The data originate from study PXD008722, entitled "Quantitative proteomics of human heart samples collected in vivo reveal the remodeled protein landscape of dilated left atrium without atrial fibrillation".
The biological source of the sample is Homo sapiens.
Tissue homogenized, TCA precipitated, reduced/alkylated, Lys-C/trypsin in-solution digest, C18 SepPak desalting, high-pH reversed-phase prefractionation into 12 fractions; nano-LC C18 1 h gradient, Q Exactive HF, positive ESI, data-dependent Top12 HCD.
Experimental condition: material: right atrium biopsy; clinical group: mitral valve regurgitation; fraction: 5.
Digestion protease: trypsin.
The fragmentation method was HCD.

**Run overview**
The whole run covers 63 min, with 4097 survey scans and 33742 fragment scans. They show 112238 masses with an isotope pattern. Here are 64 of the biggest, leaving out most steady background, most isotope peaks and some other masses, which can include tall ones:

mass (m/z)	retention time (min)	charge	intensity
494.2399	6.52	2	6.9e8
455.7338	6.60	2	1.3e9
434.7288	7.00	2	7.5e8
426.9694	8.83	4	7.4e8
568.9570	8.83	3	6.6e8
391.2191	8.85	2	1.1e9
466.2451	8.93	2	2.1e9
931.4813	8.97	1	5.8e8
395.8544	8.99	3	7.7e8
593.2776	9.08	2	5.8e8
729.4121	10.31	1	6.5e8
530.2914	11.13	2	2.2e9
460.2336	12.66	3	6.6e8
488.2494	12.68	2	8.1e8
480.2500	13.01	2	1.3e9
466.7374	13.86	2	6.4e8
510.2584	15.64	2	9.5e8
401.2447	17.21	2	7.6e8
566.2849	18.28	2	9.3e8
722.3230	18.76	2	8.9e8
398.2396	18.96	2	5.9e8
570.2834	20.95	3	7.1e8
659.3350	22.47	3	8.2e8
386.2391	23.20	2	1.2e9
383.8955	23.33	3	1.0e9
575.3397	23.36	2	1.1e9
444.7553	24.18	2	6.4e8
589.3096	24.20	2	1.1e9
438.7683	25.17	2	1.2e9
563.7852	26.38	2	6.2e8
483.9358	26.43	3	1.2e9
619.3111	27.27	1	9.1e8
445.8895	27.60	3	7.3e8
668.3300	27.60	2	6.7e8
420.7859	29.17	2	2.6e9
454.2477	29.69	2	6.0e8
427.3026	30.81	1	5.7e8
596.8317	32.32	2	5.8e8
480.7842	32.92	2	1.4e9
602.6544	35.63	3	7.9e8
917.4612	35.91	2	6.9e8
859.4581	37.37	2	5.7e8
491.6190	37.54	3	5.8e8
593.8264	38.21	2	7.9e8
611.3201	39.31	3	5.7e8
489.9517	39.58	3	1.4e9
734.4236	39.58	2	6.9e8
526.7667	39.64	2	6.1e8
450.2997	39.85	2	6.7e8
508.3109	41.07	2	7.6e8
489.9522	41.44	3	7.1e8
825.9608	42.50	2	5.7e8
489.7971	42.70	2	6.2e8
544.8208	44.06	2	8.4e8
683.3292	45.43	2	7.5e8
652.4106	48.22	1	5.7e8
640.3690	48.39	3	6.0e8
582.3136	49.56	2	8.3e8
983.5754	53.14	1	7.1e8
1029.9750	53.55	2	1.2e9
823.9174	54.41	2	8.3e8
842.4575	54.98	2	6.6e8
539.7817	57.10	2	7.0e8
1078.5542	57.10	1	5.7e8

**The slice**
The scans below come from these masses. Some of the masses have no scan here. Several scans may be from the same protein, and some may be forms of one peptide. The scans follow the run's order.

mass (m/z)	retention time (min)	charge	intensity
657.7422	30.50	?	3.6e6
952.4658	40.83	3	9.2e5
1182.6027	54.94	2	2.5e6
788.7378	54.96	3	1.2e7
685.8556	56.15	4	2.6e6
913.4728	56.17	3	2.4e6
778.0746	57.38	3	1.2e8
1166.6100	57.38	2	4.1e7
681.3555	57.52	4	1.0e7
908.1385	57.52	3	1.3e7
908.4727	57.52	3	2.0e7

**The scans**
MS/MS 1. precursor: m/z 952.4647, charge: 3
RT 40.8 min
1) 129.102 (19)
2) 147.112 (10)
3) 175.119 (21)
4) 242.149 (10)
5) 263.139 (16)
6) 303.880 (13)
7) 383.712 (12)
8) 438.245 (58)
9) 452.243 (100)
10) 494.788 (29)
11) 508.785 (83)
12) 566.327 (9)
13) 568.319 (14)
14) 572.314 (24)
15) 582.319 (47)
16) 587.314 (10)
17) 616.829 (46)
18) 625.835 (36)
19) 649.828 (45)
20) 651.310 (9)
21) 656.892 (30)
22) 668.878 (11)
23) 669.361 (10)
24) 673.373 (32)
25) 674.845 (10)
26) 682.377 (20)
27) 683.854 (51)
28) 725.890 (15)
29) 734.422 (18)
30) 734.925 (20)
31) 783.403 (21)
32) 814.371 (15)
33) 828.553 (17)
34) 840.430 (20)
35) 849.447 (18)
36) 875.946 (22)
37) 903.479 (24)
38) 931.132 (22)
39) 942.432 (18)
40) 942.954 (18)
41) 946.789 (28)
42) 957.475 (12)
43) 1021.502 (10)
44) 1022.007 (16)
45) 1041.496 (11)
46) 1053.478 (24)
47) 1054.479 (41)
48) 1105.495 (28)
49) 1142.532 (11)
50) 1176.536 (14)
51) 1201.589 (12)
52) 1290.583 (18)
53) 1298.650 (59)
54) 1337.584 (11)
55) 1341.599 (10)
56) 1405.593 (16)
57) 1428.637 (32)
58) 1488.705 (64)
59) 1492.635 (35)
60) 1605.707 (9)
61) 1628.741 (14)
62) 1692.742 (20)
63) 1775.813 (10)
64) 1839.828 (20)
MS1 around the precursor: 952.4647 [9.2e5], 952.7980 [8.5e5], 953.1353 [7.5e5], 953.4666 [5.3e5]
Identified fragments:
y1: 175.119
b7(2+): 383.712
b8(2+): 452.243
b9(2+): 508.785
b5: 572.314
b10(2+): 582.319
y5-CH4SO: 587.314
b11-H2O(2+): 616.829
b11(2+): 625.835
y5: 651.310
b6: 669.361
b12-H2O(2+): 673.373
b12(2+): 682.377
b13(2+): 725.890
b14(2+): 783.403
y6: 814.371
b15(2+): 840.430
b16(2+): 875.946
b8: 903.479
precursor-CH4SO(3+): 931.132
y7: 942.432
precursor-NH3(3+): 946.789
b17(2+): 957.475
b18(2+): 1021.502
b18(2+) M+1: 1022.007
y8-CH4SO: 1041.496
y8: 1105.495
y19(2+): 1142.532
y9: 1176.536
y10: 1290.583
y11-CH4SO: 1341.599
y11: 1405.593
y12-CH4SO: 1428.637
y12: 1492.635
y13: 1605.707
y14-CH4SO: 1628.741
y14: 1692.742
y15-CH4SO: 1775.813
y15: 1839.828
Suggested sequence: KRSEAPPHIFSISDNAYQYM(+15.99)LTDR (prob. 0.99)
Source protein: Myosin-6 (MYH6, P13533) (or a close relative)

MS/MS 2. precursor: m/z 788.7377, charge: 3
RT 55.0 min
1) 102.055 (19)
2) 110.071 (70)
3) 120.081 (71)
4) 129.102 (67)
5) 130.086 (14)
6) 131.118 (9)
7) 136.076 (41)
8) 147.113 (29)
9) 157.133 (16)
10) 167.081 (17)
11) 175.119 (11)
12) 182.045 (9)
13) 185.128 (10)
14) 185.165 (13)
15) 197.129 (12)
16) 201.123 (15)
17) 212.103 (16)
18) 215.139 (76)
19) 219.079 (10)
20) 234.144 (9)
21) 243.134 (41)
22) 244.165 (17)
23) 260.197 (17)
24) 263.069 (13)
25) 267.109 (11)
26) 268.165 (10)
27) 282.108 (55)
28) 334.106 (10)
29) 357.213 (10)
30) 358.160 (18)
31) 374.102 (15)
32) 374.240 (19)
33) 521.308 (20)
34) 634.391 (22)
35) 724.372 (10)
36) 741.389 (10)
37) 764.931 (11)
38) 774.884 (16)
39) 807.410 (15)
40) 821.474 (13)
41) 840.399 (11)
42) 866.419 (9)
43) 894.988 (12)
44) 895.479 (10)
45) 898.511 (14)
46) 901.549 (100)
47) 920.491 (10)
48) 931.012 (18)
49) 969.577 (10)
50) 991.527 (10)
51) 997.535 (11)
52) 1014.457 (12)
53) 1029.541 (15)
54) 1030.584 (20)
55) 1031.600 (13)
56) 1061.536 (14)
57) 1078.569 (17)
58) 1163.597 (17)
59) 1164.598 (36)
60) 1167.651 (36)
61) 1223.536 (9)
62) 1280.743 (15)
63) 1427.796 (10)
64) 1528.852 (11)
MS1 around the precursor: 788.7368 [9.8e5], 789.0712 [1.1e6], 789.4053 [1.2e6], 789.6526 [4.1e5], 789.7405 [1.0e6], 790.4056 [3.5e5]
Identified fragments:
immonium E: 102.055
immonium H: 110.071
immonium F: 120.081
y1-H2O: 129.102
y1-NH3: 130.086
y1: 147.113
a2: 215.139
int M(+15.99)A: 219.079
b2: 243.134
y2: 260.197
int DM(+15.99): 263.069
int HE: 267.109
int PAV: 268.165
int DM(+15.99)A: 334.106
y3-NH3: 357.213
b3: 358.160
y3: 374.240
y4: 521.308
y5: 634.391
y13(2+): 764.931
y14(2+): 821.474
y15(2+): 894.988
y8: 901.549
y18-CH4SO(2+): 1029.541
y9: 1030.584
y18(2+): 1061.536
y10: 1167.651
y11: 1280.743
y12: 1427.796
y13: 1528.852
Suggested sequence: IEDM(+15.99)AM(+15.99)LTFLHEPAVLFNLK (prob. 0.99)
Source protein: Myosin-6 (MYH6, P13533)

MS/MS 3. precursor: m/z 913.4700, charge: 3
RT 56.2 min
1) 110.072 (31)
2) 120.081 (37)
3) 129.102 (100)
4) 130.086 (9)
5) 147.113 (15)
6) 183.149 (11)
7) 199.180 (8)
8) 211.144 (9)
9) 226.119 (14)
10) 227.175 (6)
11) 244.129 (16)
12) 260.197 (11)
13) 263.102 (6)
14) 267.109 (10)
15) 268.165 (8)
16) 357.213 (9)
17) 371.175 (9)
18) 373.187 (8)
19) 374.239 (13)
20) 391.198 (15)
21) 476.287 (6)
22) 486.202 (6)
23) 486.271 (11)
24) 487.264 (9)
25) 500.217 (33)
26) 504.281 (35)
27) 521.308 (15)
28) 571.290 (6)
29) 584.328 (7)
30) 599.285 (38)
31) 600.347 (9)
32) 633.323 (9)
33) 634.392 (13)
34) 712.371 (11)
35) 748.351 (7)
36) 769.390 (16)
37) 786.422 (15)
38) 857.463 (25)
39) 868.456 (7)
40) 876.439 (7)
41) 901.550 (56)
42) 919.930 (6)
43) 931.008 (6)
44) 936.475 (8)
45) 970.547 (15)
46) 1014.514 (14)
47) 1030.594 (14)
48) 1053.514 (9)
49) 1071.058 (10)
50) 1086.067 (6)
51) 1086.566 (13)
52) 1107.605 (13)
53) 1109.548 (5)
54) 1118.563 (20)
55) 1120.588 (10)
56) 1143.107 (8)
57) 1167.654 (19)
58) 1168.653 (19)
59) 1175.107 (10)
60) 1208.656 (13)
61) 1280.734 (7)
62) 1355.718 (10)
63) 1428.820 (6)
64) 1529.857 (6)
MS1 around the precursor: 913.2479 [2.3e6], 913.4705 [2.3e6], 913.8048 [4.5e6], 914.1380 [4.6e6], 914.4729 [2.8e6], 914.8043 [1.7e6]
Against scan 2, this peptide measures about 374.20 Da heavier. Recurring here: that scan's y2, y3, y4, y5, y8, y9, y10 and y11.
Identified fragments:
immonium H: 110.072
immonium F: 120.081
y1-H2O: 129.102
y1-NH3: 130.086
y1: 147.113
b4-NH3(2+): 244.129
y2: 260.197
b2: 263.102
int HE: 267.109
int PAV: 268.165
y3-NH3: 357.213
b3-H2O: 373.187
y3: 374.239
b3: 391.198
a4: 476.287
b4-H2O: 486.271
b4: 504.281
y4: 521.308
y10(2+): 584.328
b5: 633.323
y5: 634.392
b6: 748.351
y8: 901.550
y9: 1030.594
b19(2+): 1109.548
y10: 1167.654
y10 M+1: 1168.653
y11: 1280.734
Suggested sequence: FDKIEDMAM(+15.99)LTFLHEPAVLFNLK (prob. 0.55); else FDKIEDM(+15.99)AMLTFLHEPAVLFNLK (prob. 0.40)
Source protein: Myosin-6 (MYH6, P13533)

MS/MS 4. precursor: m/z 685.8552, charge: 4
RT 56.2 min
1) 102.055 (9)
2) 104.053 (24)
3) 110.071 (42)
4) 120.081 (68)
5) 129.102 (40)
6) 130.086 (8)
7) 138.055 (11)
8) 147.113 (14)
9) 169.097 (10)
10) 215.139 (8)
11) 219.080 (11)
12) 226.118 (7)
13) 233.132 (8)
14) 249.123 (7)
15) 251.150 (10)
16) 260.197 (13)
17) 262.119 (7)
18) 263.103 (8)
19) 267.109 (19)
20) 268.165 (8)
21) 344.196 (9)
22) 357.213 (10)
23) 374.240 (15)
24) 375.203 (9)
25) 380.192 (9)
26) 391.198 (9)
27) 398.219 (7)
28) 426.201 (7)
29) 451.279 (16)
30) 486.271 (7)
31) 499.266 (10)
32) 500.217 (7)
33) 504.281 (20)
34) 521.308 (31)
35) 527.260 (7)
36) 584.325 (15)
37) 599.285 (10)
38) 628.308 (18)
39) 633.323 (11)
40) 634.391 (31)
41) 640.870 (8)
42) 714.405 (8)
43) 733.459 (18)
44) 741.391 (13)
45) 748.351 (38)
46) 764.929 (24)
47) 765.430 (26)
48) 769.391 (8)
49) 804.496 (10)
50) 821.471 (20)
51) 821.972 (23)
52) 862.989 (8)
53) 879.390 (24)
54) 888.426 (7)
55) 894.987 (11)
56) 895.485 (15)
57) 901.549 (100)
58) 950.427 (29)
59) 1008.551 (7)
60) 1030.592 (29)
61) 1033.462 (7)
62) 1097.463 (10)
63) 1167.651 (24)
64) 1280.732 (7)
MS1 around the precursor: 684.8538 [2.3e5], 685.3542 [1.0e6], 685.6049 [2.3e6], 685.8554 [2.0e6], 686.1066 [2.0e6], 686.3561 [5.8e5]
Identified fragments:
immonium E: 102.055
immonium M: 104.053
immonium H: 110.071
immonium F: 120.081
y1-H2O: 129.102
y1-NH3: 130.086
y1: 147.113
int PA: 169.097
int LT: 215.139
int AM(+15.99): 219.080
int TF: 249.123
int LH: 251.150
y2: 260.197
int FN: 262.119
b2: 263.103
int HE: 267.109
int PAV: 268.165
y3-NH3: 357.213
y3: 374.240
int LFN: 375.203
int LHE: 380.192
b3: 391.198
int FLH: 398.219
y8(2+): 451.279
b4-H2O: 486.271
int TFLH: 499.266
b4: 504.281
y4: 521.308
int FLHE: 527.260
y10(2+): 584.325
b5: 633.323
y5: 634.391
y11(2+): 640.870
y12(2+): 714.405
y6: 733.459
b6: 748.351
y13(2+): 764.929
y13(2+) M+1: 765.430
y7: 804.496
y14(2+): 821.471
y14(2+) M+1: 821.972
y15-CH4SO(2+): 862.989
b7: 879.390
y15(2+): 894.987
y15(2+) M+1: 895.485
y8: 901.549
b8: 950.427
y9: 1030.592
b9-CH4SO: 1033.462
b9: 1097.463
y10: 1167.651
y11: 1280.732
Suggested sequence: FDKIEDMAM(+15.99)LTFLHEPAVLFNLK via the M+2 peak (prob. 0.99)
Source protein: Myosin-6 (MYH6, P13533)

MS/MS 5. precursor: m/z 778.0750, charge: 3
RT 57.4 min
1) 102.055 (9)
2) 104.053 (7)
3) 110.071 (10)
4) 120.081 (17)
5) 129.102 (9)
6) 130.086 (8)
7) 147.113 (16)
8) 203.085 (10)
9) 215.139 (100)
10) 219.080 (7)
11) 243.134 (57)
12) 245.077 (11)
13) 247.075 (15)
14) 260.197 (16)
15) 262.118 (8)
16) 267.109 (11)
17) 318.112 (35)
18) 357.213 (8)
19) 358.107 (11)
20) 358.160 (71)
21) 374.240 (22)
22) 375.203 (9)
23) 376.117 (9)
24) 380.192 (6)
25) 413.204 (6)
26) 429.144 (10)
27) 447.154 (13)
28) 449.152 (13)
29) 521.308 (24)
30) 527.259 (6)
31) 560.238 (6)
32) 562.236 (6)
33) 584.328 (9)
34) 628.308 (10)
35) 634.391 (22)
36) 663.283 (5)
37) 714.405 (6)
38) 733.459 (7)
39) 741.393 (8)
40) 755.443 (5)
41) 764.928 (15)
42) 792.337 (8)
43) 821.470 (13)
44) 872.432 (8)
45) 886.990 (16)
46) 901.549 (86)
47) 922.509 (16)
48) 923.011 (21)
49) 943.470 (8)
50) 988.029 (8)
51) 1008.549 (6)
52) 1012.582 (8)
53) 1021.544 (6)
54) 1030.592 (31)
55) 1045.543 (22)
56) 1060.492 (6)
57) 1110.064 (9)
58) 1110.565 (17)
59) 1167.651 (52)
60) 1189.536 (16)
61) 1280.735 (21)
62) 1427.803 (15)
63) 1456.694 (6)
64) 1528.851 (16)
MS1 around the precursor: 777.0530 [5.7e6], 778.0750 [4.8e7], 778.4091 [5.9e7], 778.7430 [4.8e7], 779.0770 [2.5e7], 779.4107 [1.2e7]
Against scan 2, the neutral mass is about 31.99 Da lighter. Recurring here: scan 2's y8, y9, y10, y11, y12, y13, y13(2+) and y14(2+). Shifted by that mass, divided by the ion's charge: that scan's y18(2+) to 1045.543.
Identified fragments:
immonium E: 102.055
immonium M: 104.053
immonium H: 110.071
immonium F: 120.081
y1-H2O: 129.102
y1-NH3: 130.086
y1: 147.113
int MA: 203.085
a2: 215.139
int DM-CO: 219.080
b2: 243.134
int ED: 245.077
int DM: 247.075
y2: 260.197
int FN: 262.118
int HE: 267.109
int DMA: 318.112
y3-NH3: 357.213
int EDM-H2O: 358.107
b3: 358.160
y3: 374.240
int LFN: 375.203
int EDM: 376.117
int LHE: 380.192
int EDMA: 447.154
int DMAM: 449.152
y4: 521.308
int FLHE: 527.259
b5: 560.238
y10(2+): 584.328
y5: 634.391
y12(2+): 714.405
y6: 733.459
y13(2+): 764.928
y14(2+): 821.470
y15(2+): 886.990
y8: 901.549
y16(2+): 922.509
y16(2+) M+1: 923.011
y17(2+): 988.029
y9-H2O: 1012.582
y9: 1030.592
y18(2+): 1045.543
y19(2+): 1110.064
y19(2+) M+1: 1110.565
y10: 1167.651
y11: 1280.735
y12: 1427.803
y13: 1528.851
Suggested sequence: IEDMAMLTFLHEPAVLFNLK (prob. 0.99)
Source protein: Myosin-6 (MYH6, P13533)

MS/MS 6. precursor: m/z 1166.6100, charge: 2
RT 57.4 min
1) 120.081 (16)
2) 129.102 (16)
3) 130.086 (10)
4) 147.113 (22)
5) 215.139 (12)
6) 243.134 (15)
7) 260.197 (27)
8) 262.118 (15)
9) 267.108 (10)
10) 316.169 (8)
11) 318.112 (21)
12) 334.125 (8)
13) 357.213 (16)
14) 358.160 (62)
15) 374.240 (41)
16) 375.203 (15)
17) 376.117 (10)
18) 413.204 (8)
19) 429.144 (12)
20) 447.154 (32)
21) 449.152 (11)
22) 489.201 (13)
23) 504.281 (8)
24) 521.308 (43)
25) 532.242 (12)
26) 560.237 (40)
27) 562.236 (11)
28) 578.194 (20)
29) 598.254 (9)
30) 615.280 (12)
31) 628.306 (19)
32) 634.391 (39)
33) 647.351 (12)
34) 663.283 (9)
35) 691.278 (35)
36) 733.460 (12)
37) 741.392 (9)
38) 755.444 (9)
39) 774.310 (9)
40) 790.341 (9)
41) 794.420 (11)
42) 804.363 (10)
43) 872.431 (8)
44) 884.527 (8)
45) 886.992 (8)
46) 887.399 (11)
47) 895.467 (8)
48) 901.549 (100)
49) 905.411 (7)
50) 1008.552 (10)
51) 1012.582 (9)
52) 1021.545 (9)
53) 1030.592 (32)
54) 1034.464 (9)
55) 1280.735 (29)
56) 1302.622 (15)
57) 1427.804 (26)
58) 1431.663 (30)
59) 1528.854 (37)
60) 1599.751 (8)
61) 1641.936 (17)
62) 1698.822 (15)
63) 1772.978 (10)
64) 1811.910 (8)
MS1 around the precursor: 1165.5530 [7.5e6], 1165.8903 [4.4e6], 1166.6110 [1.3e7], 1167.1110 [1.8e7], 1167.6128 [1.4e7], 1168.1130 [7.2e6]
Same neutral mass as scan 5, in a different charge state and at about the same time. Recurring here: that scan's y5, y6, y8, y9, y11, y12, y13 and y15(2+).
Identified fragments:
immonium F: 120.081
y1-H2O: 129.102
y1-NH3: 130.086
y1: 147.113
a2: 215.139
b2: 243.134
y2: 260.197
int FN: 262.118
int HE: 267.108
int AML: 316.169
int DMA: 318.112
int MAM: 334.125
y3-NH3: 357.213
b3: 358.160
y3: 374.240
int LFN: 375.203
int EDM: 376.117
int EDMA: 447.154
int DMAM: 449.152
b4: 489.201
y4-NH3: 504.281
y4: 521.308
a5: 532.242
b5: 560.237
y5: 634.391
a6: 663.283
b6: 691.278
y6: 733.460
b7: 804.363
y8-NH3: 884.527
y15(2+): 886.992
b8-H2O: 887.399
y8: 901.549
b8: 905.411
y9-H2O: 1012.582
y9: 1030.592
b9-H2O: 1034.464
y11: 1280.735
b11: 1302.622
y12: 1427.804
b12: 1431.663
y13: 1528.854
b14: 1599.751
y14: 1641.936
b15: 1698.822
y15: 1772.978
b16: 1811.910
Suggested sequence: IEDMAMLTFLHEPAVLFNLK (prob. 0.99)
Source protein: Myosin-6 (MYH6, P13533)

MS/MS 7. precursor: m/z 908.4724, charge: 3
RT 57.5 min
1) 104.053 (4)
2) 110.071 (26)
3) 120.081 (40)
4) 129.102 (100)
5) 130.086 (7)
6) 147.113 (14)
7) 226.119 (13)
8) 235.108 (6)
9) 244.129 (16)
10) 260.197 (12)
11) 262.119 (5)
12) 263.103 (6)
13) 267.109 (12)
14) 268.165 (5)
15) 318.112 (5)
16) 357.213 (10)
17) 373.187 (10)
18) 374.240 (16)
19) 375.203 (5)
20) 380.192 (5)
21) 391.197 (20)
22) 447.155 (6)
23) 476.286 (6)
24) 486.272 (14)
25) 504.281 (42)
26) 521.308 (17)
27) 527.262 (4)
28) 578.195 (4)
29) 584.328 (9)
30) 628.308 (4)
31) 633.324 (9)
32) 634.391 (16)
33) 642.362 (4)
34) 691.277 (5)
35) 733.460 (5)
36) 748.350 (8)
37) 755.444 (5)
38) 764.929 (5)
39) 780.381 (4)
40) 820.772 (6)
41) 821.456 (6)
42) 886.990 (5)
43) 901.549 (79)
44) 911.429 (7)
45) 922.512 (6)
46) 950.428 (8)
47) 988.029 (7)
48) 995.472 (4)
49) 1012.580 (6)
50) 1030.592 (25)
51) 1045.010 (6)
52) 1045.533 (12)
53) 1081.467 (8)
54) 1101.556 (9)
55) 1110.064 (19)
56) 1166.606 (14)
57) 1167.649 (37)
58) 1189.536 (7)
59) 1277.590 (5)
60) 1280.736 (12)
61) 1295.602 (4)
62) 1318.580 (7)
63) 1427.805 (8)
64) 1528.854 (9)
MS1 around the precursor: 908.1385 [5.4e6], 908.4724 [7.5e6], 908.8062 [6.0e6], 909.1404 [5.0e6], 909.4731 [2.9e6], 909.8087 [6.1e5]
Identified fragments:
immonium M: 104.053
immonium H: 110.071
immonium F: 120.081
y1-H2O: 129.102
y1-NH3: 130.086
y1: 147.113
a2: 235.108
b4-NH3(2+): 244.129
y2: 260.197
int FN: 262.119
b2: 263.103
int HE: 267.109
int PAV: 268.165
int DMA: 318.112
y3-NH3: 357.213
b3-H2O: 373.187
y3: 374.240
int LFN: 375.203
int LHE: 380.192
b3: 391.197
int EDMA: 447.155
a4: 476.286
b4-H2O: 486.272
b4: 504.281
y4: 521.308
int FLHE: 527.262
y10(2+): 584.328
b5: 633.324
y5: 634.391
int PAVLFN: 642.362
y6: 733.460
b6: 748.350
y13(2+): 764.929
y21(3+): 820.772
y15(2+): 886.990
y8: 901.549
b15(2+): 911.429
y16(2+): 922.512
b8: 950.428
y17(2+): 988.029
b17(2+): 995.472
y9-H2O: 1012.580
y9: 1030.592
b18(2+): 1045.010
b9: 1081.467
b19(2+): 1101.556
y19(2+): 1110.064
y20(2+): 1166.606
y10: 1167.649
b11-H2O: 1277.590
y11: 1280.736
b11: 1295.602
y12: 1427.805
y13: 1528.854
Suggested sequence: FDKIEDMAMLTFLHEPAVLFNLK via the M+1 peak (prob. 0.99)
Source protein: Myosin-6 (MYH6, P13533)

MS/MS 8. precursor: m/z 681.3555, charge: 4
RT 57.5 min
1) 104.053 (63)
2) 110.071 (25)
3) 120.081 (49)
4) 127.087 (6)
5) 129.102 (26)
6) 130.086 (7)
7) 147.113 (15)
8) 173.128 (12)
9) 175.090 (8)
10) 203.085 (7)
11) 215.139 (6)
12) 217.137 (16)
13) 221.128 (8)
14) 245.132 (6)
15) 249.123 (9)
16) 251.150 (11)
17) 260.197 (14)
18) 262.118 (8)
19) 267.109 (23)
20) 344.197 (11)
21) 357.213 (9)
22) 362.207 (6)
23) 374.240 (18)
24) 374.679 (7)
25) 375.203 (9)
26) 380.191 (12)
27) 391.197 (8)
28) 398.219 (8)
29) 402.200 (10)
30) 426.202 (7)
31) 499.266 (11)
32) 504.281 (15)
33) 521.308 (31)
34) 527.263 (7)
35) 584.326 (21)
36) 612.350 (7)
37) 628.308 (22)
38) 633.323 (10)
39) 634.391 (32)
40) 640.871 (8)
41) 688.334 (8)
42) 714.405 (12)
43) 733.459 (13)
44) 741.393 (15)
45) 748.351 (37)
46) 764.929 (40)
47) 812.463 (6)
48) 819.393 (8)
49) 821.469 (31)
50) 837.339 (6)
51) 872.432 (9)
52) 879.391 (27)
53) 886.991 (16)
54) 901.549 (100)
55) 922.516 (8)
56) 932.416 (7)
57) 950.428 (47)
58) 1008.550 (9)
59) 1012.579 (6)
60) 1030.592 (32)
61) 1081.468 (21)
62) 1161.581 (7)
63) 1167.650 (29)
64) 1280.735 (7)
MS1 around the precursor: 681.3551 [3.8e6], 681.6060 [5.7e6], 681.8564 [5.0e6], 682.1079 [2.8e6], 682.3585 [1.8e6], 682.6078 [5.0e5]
Relative to scan 6, this peptide measures about 390.19 Da heavier. Shared peaks include scan 6's y3, y4, y5, y6, y8, y9, y11 and y15(2+). Moved by the same mass: scan 6's b2 to 633.323 (b5 here), b3 to 748.351 (b6 here), b4 to 879.391 (b7 here), b5 to 950.428 (b8 here), b6 to 1081.468 (b9 here).
Identified fragments:
immonium M: 104.053
immonium H: 110.071
immonium F: 120.081
y1-H2O: 129.102
y1-NH3: 130.086
y1: 147.113
int MA-CO: 175.090
int MA: 203.085
int LT: 215.139
int ML-CO: 217.137
int TF-CO: 221.128
int ML: 245.132
int TF: 249.123
int LH: 251.150
y2: 260.197
int FN: 262.118
int HE: 267.109
int LTF-H2O: 344.197
y3-NH3: 357.213
int LTF: 362.207
y3: 374.240
b6(2+): 374.679
int LFN: 375.203
int LHE: 380.191
b3: 391.197
int FLH: 398.219
int TFLH: 499.266
b4: 504.281
y4: 521.308
int FLHE: 527.263
y10(2+): 584.326
b5: 633.323
y5: 634.391
y11(2+): 640.871
y12(2+): 714.405
y6: 733.459
b6: 748.351
y13(2+): 764.929
y14-H2O(2+): 812.463
y14(2+): 821.469
b7: 879.391
y15(2+): 886.991
y8: 901.549
y16(2+): 922.516
b8-H2O: 932.416
b8: 950.428
y9-H2O: 1012.579
y9: 1030.592
b9: 1081.468
y10: 1167.650
y11: 1280.735
Suggested sequence: FDKIEDMAMLTFLHEPAVLFNLK (prob. 0.99)
Source protein: Myosin-6 (MYH6, P13533)

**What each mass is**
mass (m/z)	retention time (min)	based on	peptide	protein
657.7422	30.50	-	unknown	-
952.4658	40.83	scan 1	KRSEAPPHIFSISDNAYQYM(+15.99)LTDR	MYH6 (or a close relative)
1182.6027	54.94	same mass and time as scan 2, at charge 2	IEDM(+15.99)AM(+15.99)LTFLHEPAVLFNLK	MYH6
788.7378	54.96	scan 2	IEDM(+15.99)AM(+15.99)LTFLHEPAVLFNLK	MYH6
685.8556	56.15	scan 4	FDKIEDMAM(+15.99)LTFLHEPAVLFNLK via the M+2 peak	MYH6
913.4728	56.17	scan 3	FDKIEDMAM(+15.99)LTFLHEPAVLFNLK (site uncertain)	MYH6
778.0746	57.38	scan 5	IEDMAMLTFLHEPAVLFNLK	MYH6
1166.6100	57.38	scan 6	IEDMAMLTFLHEPAVLFNLK	MYH6
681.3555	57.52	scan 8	FDKIEDMAMLTFLHEPAVLFNLK	MYH6
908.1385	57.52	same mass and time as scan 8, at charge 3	FDKIEDMAMLTFLHEPAVLFNLK	MYH6
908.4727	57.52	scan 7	FDKIEDMAMLTFLHEPAVLFNLK via the M+1 peak	MYH6

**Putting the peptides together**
- Scans 1, 2, 3, 4, 5, 6, 7 and 8: 3 peptides of Myosin-6 (MYH6, P13533). These scans cover residues 84-106 and 146-169 of its 1939 residues. 1 of the peptides could also come from a close relative.